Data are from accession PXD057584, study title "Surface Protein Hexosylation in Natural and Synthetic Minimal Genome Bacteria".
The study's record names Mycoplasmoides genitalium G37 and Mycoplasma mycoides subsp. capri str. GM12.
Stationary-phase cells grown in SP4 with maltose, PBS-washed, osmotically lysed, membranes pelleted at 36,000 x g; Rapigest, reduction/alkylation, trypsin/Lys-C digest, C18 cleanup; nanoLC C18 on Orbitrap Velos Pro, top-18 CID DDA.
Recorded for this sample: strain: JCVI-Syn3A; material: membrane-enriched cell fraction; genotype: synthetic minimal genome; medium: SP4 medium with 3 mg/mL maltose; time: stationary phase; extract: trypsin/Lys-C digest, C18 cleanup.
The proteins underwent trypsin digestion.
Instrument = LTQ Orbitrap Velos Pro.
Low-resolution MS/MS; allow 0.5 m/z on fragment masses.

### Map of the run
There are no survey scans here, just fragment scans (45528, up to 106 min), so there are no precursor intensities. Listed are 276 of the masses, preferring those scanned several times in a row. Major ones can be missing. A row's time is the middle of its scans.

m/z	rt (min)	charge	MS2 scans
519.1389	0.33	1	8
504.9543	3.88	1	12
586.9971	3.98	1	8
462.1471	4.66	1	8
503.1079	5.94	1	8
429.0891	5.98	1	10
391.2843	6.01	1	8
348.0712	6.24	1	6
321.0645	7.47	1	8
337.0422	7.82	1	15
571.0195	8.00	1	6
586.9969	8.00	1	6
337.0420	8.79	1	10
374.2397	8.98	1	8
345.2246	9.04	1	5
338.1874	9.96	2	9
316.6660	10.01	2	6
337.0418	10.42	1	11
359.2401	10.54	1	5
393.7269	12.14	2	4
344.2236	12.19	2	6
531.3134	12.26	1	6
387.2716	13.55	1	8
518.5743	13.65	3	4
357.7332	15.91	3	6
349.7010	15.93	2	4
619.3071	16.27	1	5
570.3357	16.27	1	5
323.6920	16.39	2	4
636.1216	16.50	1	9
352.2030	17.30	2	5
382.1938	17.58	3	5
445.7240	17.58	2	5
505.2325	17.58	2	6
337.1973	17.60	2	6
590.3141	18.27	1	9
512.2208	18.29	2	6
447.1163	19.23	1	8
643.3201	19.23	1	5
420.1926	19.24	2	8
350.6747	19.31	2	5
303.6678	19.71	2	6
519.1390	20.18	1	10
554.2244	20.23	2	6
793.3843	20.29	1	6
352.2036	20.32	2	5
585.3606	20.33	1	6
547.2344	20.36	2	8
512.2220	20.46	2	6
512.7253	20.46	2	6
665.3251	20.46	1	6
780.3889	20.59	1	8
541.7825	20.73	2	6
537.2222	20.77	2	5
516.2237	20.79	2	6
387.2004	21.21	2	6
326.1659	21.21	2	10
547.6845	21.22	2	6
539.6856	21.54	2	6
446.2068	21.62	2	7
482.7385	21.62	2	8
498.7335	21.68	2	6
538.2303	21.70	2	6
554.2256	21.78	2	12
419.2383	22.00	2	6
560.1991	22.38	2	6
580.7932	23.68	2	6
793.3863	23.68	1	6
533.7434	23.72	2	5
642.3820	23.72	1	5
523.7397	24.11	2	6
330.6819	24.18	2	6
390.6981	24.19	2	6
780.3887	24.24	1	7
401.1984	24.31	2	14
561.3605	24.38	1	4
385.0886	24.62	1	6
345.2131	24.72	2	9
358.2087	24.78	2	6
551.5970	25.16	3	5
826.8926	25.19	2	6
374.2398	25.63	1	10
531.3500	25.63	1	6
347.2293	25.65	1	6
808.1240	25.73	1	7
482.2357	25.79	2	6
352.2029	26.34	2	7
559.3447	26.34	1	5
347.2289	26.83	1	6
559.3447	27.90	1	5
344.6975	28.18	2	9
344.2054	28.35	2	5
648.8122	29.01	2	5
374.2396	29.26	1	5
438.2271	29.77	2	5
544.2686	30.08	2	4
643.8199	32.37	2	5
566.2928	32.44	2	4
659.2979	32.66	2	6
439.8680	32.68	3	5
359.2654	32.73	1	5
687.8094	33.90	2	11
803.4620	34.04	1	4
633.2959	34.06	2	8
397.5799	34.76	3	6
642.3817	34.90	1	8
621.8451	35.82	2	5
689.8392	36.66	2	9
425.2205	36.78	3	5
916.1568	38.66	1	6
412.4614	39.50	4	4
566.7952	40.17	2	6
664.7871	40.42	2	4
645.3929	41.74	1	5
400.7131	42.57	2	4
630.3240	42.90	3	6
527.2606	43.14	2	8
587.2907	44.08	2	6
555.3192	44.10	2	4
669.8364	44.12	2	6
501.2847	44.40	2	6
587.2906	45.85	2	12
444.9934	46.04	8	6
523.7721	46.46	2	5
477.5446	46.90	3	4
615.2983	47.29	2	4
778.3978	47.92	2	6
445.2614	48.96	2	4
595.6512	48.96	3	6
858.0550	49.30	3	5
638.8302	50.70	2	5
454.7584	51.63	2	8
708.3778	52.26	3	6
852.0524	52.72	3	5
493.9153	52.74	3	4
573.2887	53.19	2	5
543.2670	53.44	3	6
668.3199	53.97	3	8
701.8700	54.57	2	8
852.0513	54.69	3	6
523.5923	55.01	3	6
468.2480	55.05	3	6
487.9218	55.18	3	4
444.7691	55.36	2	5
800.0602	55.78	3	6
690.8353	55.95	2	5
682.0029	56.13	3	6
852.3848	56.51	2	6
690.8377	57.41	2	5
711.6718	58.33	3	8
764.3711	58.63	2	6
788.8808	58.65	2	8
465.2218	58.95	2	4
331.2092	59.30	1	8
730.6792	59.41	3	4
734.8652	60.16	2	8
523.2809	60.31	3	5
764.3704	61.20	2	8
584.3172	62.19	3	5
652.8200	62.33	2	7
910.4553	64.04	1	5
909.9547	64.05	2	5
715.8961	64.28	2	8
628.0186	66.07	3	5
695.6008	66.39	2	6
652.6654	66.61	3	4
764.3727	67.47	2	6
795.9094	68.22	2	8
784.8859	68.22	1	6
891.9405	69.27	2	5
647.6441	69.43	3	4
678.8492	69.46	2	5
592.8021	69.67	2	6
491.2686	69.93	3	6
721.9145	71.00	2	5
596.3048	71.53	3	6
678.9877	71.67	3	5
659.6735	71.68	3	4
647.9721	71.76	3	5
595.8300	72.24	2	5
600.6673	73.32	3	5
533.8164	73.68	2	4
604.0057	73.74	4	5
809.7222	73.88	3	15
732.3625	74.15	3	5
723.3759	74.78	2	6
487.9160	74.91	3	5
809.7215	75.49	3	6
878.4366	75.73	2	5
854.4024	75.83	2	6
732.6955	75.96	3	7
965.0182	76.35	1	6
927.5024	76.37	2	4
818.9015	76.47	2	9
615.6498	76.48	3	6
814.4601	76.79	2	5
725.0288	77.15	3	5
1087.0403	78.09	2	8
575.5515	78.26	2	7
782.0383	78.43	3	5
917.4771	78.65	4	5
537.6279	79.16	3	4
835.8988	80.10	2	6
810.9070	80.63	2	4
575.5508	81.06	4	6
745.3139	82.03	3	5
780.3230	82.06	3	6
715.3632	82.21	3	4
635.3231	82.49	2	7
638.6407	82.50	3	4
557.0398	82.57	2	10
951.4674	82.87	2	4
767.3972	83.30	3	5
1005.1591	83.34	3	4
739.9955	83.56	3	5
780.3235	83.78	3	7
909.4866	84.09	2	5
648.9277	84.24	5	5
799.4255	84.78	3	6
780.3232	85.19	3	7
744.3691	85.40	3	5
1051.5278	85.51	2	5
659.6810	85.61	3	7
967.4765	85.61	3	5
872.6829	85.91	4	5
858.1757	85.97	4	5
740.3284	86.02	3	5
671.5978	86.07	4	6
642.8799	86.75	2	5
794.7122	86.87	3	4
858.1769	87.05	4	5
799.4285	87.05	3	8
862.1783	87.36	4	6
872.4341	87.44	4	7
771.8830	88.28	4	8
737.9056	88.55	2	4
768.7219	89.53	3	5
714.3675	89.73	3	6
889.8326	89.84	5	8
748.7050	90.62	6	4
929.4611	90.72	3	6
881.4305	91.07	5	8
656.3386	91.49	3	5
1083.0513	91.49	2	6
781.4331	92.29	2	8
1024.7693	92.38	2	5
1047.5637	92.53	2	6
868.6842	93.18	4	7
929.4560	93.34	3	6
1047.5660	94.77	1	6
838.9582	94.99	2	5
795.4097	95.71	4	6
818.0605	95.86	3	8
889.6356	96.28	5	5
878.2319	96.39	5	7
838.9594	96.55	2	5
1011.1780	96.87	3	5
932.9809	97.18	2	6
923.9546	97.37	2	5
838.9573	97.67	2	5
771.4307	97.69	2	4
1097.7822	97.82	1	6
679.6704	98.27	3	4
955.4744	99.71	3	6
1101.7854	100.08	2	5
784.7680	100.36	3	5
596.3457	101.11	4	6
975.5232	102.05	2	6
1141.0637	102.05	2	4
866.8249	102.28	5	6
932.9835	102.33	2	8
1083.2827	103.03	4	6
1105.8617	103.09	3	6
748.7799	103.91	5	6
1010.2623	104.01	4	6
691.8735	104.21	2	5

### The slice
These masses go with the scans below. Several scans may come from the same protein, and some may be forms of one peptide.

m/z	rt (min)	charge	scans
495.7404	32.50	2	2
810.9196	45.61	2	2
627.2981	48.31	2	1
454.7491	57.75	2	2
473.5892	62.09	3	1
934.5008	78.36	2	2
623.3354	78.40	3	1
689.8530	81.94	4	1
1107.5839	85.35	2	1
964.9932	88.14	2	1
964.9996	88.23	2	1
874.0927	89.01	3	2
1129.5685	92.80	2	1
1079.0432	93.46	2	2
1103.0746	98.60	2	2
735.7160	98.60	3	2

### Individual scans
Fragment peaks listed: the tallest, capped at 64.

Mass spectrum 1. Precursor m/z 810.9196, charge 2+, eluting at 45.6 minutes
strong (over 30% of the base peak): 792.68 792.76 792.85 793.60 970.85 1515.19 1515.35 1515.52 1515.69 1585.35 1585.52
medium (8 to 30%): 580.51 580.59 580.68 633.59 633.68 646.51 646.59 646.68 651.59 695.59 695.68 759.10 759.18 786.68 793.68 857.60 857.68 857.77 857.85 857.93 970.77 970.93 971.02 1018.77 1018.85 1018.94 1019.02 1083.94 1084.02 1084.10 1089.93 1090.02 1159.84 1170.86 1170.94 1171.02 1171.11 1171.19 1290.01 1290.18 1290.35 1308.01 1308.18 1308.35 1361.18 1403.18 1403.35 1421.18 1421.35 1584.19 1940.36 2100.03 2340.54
Putative peptide: AELHSILAGQHDTTK (65%)
Identified fragments: 633.59 b6-H2O, 651.59 b6, 786.68 y7, 857.77 y8, 970.85 y9, 1084.02 y10, 1171.02 y11, 1290.01 y12-H2O, 1308.01 y12, 1421.18 y13

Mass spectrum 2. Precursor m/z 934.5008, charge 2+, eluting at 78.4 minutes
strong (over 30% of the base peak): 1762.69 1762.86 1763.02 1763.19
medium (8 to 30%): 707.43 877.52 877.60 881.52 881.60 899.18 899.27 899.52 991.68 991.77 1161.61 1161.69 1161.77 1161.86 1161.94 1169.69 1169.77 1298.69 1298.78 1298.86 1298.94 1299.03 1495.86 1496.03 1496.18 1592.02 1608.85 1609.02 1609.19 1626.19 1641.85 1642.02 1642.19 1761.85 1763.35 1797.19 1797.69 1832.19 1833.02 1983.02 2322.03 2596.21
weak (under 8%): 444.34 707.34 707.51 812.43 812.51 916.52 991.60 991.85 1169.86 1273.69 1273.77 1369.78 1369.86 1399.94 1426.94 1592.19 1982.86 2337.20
Putative peptide: PEIETHGITNQFQLIK (85%)
Identified fragments: 707.43 b6, 812.51 y14-H2O²⁺, 877.52 b8, 991.68 y8, 1161.86 y10, 1298.86 y11, 1399.94 y12, 1496.03 b13, 1592.02 b14-NH3, 1609.02 b14, 1642.02 y14

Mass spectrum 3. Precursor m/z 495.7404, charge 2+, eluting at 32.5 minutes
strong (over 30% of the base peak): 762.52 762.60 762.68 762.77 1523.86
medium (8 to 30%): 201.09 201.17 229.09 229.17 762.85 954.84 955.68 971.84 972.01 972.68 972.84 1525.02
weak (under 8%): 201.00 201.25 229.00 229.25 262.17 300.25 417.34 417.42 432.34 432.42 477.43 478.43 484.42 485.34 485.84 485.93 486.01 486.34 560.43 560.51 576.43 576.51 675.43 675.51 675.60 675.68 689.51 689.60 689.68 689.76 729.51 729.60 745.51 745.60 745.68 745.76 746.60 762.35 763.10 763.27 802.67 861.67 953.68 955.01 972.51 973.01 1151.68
Putative peptide: DISDQGIDK (55%)
Identified fragments: 201.17 a2, 229.17 b2, 262.17 y2, 432.34 y4, 560.43 y5, 675.60 y6, 729.60 b7, 745.60 y7-NH3, 762.60 y7

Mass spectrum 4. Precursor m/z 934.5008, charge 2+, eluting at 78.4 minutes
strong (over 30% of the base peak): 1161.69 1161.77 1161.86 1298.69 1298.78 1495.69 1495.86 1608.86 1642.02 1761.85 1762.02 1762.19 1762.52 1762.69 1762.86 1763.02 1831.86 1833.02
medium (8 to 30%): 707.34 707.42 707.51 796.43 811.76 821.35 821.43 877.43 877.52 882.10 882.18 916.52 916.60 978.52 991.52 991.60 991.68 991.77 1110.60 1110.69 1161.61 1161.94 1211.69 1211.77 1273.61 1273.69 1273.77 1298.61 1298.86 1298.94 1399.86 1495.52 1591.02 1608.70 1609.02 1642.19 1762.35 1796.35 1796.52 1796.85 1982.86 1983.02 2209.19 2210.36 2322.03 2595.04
Same precursor as scan 2 and at about the same time. Shared peaks include scan 2's b8, b13, b14, y8, y10, y11, y12 and y14.
Putative peptide: PEIETHGITNQFQLIK (90%)
Identified fragments: 707.42 b6, 821.43 y14²⁺, 877.52 b8, 978.52 b9, 991.60 y8, 1161.77 y10, 1298.78 y11, 1399.86 y12, 1495.69 b13, 1591.02 b14-H2O, 1608.86 b14, 1642.02 y14

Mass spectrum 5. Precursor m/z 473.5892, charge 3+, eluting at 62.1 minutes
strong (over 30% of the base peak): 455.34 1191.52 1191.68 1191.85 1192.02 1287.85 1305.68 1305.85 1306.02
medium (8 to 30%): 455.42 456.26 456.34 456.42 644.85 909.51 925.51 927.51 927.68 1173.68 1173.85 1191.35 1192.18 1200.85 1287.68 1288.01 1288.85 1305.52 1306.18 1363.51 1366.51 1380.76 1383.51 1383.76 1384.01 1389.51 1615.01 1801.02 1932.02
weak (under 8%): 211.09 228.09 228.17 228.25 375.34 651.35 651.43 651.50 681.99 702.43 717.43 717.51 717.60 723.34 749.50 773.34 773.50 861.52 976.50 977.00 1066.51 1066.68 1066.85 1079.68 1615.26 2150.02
Putative peptide: none found

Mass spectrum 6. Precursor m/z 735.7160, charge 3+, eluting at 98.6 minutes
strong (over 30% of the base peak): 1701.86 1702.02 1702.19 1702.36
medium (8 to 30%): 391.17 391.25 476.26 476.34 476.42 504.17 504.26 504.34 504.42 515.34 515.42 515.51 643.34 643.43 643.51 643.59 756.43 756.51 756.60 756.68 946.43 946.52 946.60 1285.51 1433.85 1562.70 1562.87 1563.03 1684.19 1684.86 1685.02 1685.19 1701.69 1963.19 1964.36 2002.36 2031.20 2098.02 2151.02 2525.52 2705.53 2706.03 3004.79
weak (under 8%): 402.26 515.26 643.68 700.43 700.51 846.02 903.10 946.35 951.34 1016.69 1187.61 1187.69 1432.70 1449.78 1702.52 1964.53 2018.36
Putative peptide: LYNIPFDNADTNALQINLR (90%)
Identified fragments: 391.17 b3, 402.26 y3, 476.34 a4, 504.34 b4, 515.42 y4, 643.43 y5, 756.60 y6, 846.02 b15²⁺, 1432.70 b13-NH3, 1449.78 b13, 1562.87 b14, 1684.86 y15-NH3, 1702.02 y15, 2031.20 b18

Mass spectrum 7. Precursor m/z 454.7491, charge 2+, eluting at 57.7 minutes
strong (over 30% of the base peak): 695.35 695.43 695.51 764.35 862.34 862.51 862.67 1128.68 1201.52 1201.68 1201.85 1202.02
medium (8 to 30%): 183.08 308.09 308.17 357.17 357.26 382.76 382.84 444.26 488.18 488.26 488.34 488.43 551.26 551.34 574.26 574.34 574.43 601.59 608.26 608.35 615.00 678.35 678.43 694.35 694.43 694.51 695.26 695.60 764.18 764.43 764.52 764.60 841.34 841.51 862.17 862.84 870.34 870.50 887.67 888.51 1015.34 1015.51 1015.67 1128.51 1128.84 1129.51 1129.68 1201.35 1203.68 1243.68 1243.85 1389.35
Putative peptide: SGYIMPLK (65%)
Identified fragments: 308.09 b3, 357.26 y3, 382.76 y6²⁺, 488.34 y4, 601.59 y5, 764.35 y6

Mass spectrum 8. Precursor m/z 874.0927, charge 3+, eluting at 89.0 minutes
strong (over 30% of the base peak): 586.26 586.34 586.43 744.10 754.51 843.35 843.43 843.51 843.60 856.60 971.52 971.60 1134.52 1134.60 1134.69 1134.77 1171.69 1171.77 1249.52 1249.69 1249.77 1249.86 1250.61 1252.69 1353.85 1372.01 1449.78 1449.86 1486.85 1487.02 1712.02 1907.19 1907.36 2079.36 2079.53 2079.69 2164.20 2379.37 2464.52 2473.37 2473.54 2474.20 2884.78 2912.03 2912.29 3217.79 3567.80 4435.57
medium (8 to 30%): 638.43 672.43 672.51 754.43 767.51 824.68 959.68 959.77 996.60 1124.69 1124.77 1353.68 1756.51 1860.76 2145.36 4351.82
Putative peptide: VKEDTISGEVLSIDYQEQEFYK (90%)
Identified fragments: 586.34 y4, 744.10 b14²⁺, 843.51 y6, 959.68 b9, 971.52 y7, 1134.60 y8, 1171.69 b11, 1249.77 y9, 1353.85 b13-H2O, 1372.01 b13, 1449.86 y11, 1487.02 b14, 1907.19 b17, 2164.20 b19

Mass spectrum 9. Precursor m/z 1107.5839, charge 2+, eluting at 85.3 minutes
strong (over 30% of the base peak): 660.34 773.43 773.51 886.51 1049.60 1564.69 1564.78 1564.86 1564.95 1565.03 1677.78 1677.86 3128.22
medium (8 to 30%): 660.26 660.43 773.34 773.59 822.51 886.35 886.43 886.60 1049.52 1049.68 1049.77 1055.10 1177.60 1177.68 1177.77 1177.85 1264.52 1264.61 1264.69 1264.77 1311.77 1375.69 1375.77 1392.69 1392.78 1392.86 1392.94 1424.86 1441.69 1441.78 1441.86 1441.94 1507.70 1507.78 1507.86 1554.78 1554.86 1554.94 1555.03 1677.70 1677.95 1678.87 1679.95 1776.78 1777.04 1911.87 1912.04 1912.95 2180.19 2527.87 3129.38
Putative peptide: LPNIVLGDQSGAYIINQDQR (99%)
Identified fragments: 660.34 y5, 773.43 y6, 822.51 b8, 886.51 y7, 1049.60 y8, 1177.60 y10, 1264.69 y11, 1311.77 b13-NH3, 1375.77 y12-NH3, 1392.86 y12, 1424.86 b14-NH3, 1441.78 b14, 1507.78 y13, 1554.94 b15, 1564.86 y14, 1677.86 y15, 1777.04 y16, 1911.87 b18

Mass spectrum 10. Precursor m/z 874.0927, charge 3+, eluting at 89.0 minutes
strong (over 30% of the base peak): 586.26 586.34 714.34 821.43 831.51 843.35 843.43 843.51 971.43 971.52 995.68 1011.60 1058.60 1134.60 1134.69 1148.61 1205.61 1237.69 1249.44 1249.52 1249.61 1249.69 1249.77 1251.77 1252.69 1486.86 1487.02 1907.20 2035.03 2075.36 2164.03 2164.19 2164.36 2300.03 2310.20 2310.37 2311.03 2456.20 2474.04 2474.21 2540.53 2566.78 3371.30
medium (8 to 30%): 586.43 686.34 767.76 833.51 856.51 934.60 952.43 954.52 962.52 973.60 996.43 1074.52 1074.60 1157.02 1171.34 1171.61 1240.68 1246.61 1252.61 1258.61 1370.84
The same precursor as scan 8 and at about the same time. Shared peaks include that scan's b14, b17, b19, y4, y6, y7, y8 and y9.
Putative peptide: VKEDTISGEVLSIDYQEQEFYK (99%)
Identified fragments: 586.34 y4, 686.34 b6 or b13²⁺, 714.34 y5, 831.51 y13²⁺, 843.43 y6, 971.52 y7, 1058.60 b10, 1134.60 y8, 1171.61 b11, 1237.69 b21²⁺, 1240.68 b12-H2O, 1249.61 y9, 1258.61 b12, 1486.86 b14, 1907.20 b17, 2035.03 b18, 2164.19 b19, 2474.21 b21

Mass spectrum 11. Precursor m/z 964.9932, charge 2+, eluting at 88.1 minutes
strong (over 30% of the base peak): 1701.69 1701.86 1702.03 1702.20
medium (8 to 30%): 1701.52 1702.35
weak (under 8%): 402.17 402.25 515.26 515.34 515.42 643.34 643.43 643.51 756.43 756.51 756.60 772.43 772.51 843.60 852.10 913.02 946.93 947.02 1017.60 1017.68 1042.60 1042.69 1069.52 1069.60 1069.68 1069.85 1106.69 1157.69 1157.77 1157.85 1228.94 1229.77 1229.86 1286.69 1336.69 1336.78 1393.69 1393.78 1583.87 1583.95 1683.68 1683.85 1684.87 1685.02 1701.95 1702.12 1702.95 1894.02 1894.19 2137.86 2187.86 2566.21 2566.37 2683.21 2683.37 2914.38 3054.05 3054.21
Compared with scan 6, this peptide measures about 276.15 Da lighter. Shared peaks include that scan's y3, y4, y5, y6 and y15. Moved by the same mass: scan 6's b14 to 1286.69 (b12 here).
Putative peptide: NIPFDNADTNALQINLR (99%)
Identified fragments: 402.25 y3, 515.34 y4, 643.43 y5, 756.51 y6, 772.43 b7, 1042.60 y9, 1157.77 y10, 1286.69 b12, 1683.85 y15-H2O, 1702.03 y15

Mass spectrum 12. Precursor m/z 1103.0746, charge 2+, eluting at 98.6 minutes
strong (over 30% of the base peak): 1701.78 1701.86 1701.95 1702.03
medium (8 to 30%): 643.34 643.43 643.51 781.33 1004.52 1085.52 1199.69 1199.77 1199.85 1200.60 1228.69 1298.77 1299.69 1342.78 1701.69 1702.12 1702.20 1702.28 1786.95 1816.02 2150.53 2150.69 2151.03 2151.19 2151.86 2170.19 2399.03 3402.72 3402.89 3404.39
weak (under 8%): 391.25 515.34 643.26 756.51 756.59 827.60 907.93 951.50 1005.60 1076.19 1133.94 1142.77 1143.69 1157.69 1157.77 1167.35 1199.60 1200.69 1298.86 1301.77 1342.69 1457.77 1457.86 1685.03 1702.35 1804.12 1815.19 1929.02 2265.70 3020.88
Same neutral mass as scan 6, in a different charge state and at about the same time. Shared peaks include scan 6's b3, y4, y5, y6 and y15.
Putative peptide: LYNIPFDNADTNALQINLR (90%)
Identified fragments: 391.25 b3, 515.34 y4, 643.43 y5, 756.51 y6, 827.60 y7, 907.93 y16²⁺, 1157.77 y10, 1228.69 y11, 1342.78 y12, 1457.77 y13, 1685.03 y15-NH3, 1702.03 y15, 1786.95 b16-NH3, 1804.12 b16, 1815.19 y16, 1929.02 y17

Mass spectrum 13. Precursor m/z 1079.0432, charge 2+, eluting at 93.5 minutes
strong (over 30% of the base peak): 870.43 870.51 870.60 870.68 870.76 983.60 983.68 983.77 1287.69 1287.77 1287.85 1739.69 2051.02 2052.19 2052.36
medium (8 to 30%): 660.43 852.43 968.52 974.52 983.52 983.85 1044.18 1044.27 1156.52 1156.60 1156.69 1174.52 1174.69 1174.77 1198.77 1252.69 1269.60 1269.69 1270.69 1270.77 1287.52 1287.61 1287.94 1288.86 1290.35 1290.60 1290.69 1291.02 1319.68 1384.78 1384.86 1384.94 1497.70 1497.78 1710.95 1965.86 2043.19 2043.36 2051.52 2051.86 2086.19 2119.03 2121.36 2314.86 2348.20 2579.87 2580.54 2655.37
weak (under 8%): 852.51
Putative peptide: NPGIFDEGGSSILPINVGNEK (90%)
Identified fragments: 660.43 y6, 852.43 y8-H2O, 870.60 y8, 974.52 b10, 983.68 y9, 1156.60 b12-H2O, 1174.69 b12, 1269.69 b13-H2O, 1270.77 y12, 1287.77 b13, 1384.78 y14 or b14, 1497.78 b15, 1710.95 b17, 2043.36 y20

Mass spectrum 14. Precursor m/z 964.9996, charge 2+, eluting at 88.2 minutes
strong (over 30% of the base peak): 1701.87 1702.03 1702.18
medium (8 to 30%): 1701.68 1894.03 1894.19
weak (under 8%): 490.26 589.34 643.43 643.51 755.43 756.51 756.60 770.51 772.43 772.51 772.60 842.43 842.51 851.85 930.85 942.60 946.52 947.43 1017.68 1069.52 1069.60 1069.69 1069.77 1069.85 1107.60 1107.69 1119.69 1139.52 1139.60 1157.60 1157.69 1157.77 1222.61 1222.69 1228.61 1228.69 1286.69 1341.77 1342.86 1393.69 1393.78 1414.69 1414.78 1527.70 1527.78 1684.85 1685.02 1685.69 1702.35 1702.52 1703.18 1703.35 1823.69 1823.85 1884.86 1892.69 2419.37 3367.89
Same precursor as scan 11 and at about the same time. Shared peaks include scan 11's b7, b12, y5, y6, y10 and y15.
Putative peptide: NIPFDNADTNALQINLR (99%)
Identified fragments: 643.43 y5, 755.43 b7-NH3, 756.51 y6, 772.51 b7, 842.43 y15-H2O²⁺, 1139.60 y10-H2O, 1157.69 y10, 1228.69 y11, 1286.69 b12, 1414.78 b13, 1527.70 b14, 1685.02 y15-NH3, 1702.03 y15

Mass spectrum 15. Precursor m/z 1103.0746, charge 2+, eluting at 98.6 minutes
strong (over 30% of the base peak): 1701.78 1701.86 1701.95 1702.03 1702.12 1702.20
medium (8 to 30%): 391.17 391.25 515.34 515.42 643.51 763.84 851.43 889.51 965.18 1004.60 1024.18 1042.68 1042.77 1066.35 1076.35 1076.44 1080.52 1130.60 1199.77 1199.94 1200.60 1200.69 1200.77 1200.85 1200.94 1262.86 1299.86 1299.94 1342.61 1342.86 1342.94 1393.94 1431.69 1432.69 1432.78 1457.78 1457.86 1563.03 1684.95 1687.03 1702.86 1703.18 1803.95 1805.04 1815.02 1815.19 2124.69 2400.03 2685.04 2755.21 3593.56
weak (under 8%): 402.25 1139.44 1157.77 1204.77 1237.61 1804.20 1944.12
Same precursor as scan 12 and at about the same time. Recurring here: scan 12's b16, y4, y5, y10, y12, y13, y15 and y16.
Putative peptide: LYNIPFDNADTNALQINLR (90%)
Identified fragments: 391.25 b3, 402.25 y3, 515.42 y4, 643.51 y5, 851.43 y15²⁺, 965.18 y17²⁺, 1042.77 y9, 1157.77 y10, 1342.94 y12, 1431.69 b13-H2O, 1432.69 b13-H2O+i, 1457.78 y13, 1563.03 b14, 1684.95 y15-NH3, 1702.03 y15, 1803.95 b16, 1815.19 y16

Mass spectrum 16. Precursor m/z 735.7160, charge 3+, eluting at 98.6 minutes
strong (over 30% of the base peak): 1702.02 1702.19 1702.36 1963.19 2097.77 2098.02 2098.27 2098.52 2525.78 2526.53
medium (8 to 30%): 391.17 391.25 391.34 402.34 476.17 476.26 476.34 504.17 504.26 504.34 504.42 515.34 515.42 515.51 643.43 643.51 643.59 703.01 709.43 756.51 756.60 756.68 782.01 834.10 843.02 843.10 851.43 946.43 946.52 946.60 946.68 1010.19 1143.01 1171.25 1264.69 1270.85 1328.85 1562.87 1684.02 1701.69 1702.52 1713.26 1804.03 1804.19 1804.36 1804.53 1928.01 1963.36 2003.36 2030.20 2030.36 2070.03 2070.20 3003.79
The same precursor as scan 6 and at about the same time. Shared peaks include that scan's b3, b4, b14, y3, y4, y5, y6 and y15.
Putative peptide: LYNIPFDNADTNALQINLR (90%)
Identified fragments: 391.25 b3, 402.34 y3, 476.34 a4, 504.34 b4, 515.42 y4, 643.51 y5, 756.60 y6, 782.01 b14²⁺, 851.43 y15²⁺, 1264.69 b11, 1562.87 b14, 1684.02 y15-H2O, 1702.19 y15, 1804.19 b16

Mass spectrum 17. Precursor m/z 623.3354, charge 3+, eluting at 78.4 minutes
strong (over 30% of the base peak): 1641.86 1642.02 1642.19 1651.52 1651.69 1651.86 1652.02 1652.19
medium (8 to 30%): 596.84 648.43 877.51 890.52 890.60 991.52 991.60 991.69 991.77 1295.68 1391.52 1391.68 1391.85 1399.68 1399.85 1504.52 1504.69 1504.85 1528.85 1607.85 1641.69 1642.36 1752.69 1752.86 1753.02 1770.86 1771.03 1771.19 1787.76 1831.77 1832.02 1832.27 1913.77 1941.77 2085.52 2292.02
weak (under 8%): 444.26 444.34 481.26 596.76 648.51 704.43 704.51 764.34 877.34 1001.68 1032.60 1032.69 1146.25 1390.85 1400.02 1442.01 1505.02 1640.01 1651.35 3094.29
The same neutral mass as scan 2, at another charge and at about the same time. The peaks in common include that scan's b8, y8, y12 and y14.
Putative peptide: PEIETHGITNQFQLIK (60%)
Identified fragments: 648.43 y5, 764.34 b7, 877.51 b8, 890.52 y7, 991.69 y8, 1399.85 y12, 1528.85 y13, 1642.02 y14, 1753.02 y15-H2O, 1771.03 y15

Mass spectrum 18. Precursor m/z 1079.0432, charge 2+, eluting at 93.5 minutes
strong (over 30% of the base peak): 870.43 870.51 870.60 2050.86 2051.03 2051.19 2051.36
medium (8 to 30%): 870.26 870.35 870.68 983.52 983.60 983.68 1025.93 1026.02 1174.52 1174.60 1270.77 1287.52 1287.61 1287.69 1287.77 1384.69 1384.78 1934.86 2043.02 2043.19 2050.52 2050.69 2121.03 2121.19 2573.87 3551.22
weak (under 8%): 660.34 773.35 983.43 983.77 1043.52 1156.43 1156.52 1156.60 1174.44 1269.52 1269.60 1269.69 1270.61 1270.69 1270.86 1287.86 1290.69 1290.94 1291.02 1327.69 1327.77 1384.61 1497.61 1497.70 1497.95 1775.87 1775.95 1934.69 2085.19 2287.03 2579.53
The same precursor as scan 13 and at about the same time. Shared peaks include that scan's b12, b13, b15, y6, y8, y9, y12 and y20.
Putative peptide: NPGIFDEGGSSILPINVGNEK (90%)
Identified fragments: 660.34 y6, 870.51 y8, 983.60 y9, 1043.52 b11-H2O, 1156.52 b12-H2O, 1174.52 b12, 1269.60 b13-H2O, 1270.77 y12, 1287.69 b13, 1327.69 y13, 1384.69 y14 or b14, 1497.70 b15, 1775.95 y17, 2043.19 y20

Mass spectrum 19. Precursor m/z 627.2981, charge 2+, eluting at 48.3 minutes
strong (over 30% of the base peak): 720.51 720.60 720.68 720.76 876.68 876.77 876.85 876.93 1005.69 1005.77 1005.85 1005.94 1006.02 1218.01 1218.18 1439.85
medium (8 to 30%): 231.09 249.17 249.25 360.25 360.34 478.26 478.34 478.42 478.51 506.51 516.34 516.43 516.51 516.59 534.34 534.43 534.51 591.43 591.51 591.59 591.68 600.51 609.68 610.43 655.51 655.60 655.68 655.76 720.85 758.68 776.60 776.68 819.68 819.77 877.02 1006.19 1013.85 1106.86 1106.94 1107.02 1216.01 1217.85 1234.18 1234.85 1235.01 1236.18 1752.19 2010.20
Putative peptide: FTEGVEIDTSR (90%)
Identified fragments: 249.17 b2, 360.25 b3-H2O, 478.34 y4, 506.51 a5, 516.43 b5-H2O, 534.43 b5, 591.51 y5, 720.60 y6, 758.68 b7-H2O, 776.68 b7, 819.68 y7, 876.77 y8, 1005.85 y9, 1106.86 y10

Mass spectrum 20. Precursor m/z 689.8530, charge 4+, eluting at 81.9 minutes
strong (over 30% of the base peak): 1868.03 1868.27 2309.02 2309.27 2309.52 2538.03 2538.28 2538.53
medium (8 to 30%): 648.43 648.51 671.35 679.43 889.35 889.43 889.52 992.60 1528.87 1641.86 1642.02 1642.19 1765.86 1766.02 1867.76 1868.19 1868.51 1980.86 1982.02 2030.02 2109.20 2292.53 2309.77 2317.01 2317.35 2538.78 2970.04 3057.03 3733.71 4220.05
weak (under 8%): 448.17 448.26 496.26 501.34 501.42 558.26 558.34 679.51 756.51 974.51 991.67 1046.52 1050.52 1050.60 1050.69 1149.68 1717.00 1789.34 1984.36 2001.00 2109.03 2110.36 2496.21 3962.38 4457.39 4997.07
Relative to scan 2, this peptide measures about 888.40 Da heavier. Recurring here: that scan's y8 and y14. Moved by the same mass: that scan's b8 to 1765.86 (b16 here).
Putative peptide: FADNPTKDPEIETHGITNQFQLIK (90%)
Identified fragments: 448.26 b4, 496.26 y8²⁺, 501.34 y4, 558.26 b10²⁺, 648.43 y5, 679.43 b12²⁺, 889.52 b8, 974.51 y8-NH3, 991.67 y8, 1528.87 y13, 1642.02 y14, 1765.86 b16, 1868.03 y16, 1980.86 b18, 1982.02 b18+i, 2109.20 b19, 2110.36 b19+i, 2309.27 y20, 2538.28 y22

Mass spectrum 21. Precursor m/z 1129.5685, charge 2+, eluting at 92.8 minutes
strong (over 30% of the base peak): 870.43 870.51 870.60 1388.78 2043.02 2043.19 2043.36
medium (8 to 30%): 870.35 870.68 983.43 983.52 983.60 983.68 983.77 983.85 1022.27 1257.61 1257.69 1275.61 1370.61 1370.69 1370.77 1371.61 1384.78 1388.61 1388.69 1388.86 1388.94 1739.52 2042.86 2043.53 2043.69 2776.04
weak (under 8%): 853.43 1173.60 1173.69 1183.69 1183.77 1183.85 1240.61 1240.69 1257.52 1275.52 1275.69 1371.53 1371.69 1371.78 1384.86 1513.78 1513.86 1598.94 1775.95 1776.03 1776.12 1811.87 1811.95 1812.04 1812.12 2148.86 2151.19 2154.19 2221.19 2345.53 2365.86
Relative to scan 13, the neutral mass is about 101.05 Da heavier. Recurring here: that scan's y8, y9 and y20. Moved by the same mass: scan 13's b12 to 1275.61 (b13 here), b13 to 1388.78 (b14 here), b15 to 1598.94 (b16 here), b17 to 1812.04 (b18 here).
Putative peptide: TNPGIFDEGGSSILPINVGNEK (90%)
Identified fragments: 853.43 y8-NH3, 870.51 y8, 983.60 y9, 1022.27 y20²⁺, 1183.77 y11, 1257.61 b13-H2O, 1275.61 b13, 1370.69 b14-H2O, 1384.78 y14, 1388.78 b14, 1513.86 y15, 1598.94 b16, 1775.95 y17, 1812.04 b18, 2043.19 y20

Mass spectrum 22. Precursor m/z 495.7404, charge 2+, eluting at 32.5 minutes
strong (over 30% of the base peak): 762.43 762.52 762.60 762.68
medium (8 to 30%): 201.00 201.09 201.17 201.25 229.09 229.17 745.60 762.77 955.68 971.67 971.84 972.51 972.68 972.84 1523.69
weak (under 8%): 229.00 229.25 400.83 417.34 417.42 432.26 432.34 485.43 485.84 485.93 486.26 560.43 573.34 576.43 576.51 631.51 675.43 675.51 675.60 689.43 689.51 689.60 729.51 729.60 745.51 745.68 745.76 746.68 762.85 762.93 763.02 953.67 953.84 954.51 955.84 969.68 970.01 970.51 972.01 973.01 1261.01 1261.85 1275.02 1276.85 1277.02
Putative peptide: DISDQGIDK (70%)
Identified fragments: 201.09 a2, 229.17 b2, 432.34 y4, 560.43 y5, 675.51 y6, 729.60 b7, 745.60 y7-NH3, 762.60 y7

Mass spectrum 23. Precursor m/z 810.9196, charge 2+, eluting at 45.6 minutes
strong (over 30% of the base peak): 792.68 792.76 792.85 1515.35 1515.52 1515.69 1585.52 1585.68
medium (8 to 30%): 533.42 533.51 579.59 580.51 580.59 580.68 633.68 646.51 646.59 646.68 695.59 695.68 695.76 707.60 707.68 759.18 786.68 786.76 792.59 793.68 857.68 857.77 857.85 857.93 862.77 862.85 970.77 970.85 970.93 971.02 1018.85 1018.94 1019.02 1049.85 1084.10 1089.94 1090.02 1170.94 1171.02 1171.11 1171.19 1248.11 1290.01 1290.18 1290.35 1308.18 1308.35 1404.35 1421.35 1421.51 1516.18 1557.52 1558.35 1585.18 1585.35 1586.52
Putative peptide: AELHSILAGQHDTTK (40%)
Identified fragments: 633.68 b6-H2O, 786.76 y7, 857.85 y8, 970.85 y9, 1171.11 y11, 1290.01 y12-H2O

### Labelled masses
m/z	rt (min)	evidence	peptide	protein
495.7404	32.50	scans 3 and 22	DISDQGIDK (uncertain)	lppB, if the peptide is right
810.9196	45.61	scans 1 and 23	AELHSILAGQHDTTK (uncertain)	lppB, if the peptide is right
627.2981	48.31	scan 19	FTEGVEIDTSR	a variant or close relative of lppB
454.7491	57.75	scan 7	SGYIMPLK (uncertain)	lppB, if the peptide is right
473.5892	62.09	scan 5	unassigned	-
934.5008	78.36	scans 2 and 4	PEIETHGITNQFQLIK	lppB
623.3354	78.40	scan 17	PEIETHGITNQFQLIK (uncertain)	lppB, if the peptide is right
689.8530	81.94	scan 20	FADNPTKDPEIETHGITNQFQLIK	lppB
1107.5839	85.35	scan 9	LPNIVLGDQSGAYIINQDQR	lppB
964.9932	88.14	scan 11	NIPFDNADTNALQINLR	lppB
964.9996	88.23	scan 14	NIPFDNADTNALQINLR	lppB
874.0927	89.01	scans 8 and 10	VKEDTISGEVLSIDYQEQEFYK	lppB
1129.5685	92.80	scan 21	TNPGIFDEGGSSILPINVGNEK	lppB
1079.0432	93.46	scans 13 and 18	NPGIFDEGGSSILPINVGNEK	lppB
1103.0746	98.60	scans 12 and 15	LYNIPFDNADTNALQINLR	lppB
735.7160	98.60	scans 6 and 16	LYNIPFDNADTNALQINLR	lppB

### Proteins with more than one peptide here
- Scans 2, 4, 6, 8, 9, 10, 11, 12, 13, 14, 15, 16, 18, 19, 20 and 21: 9 peptides of Lipoprotein B (lppB, Q647J0, Mycoplasma mycoides) or of its close relatives. Scans 1, 3, 7, 17, 22 and 23 may belong here too.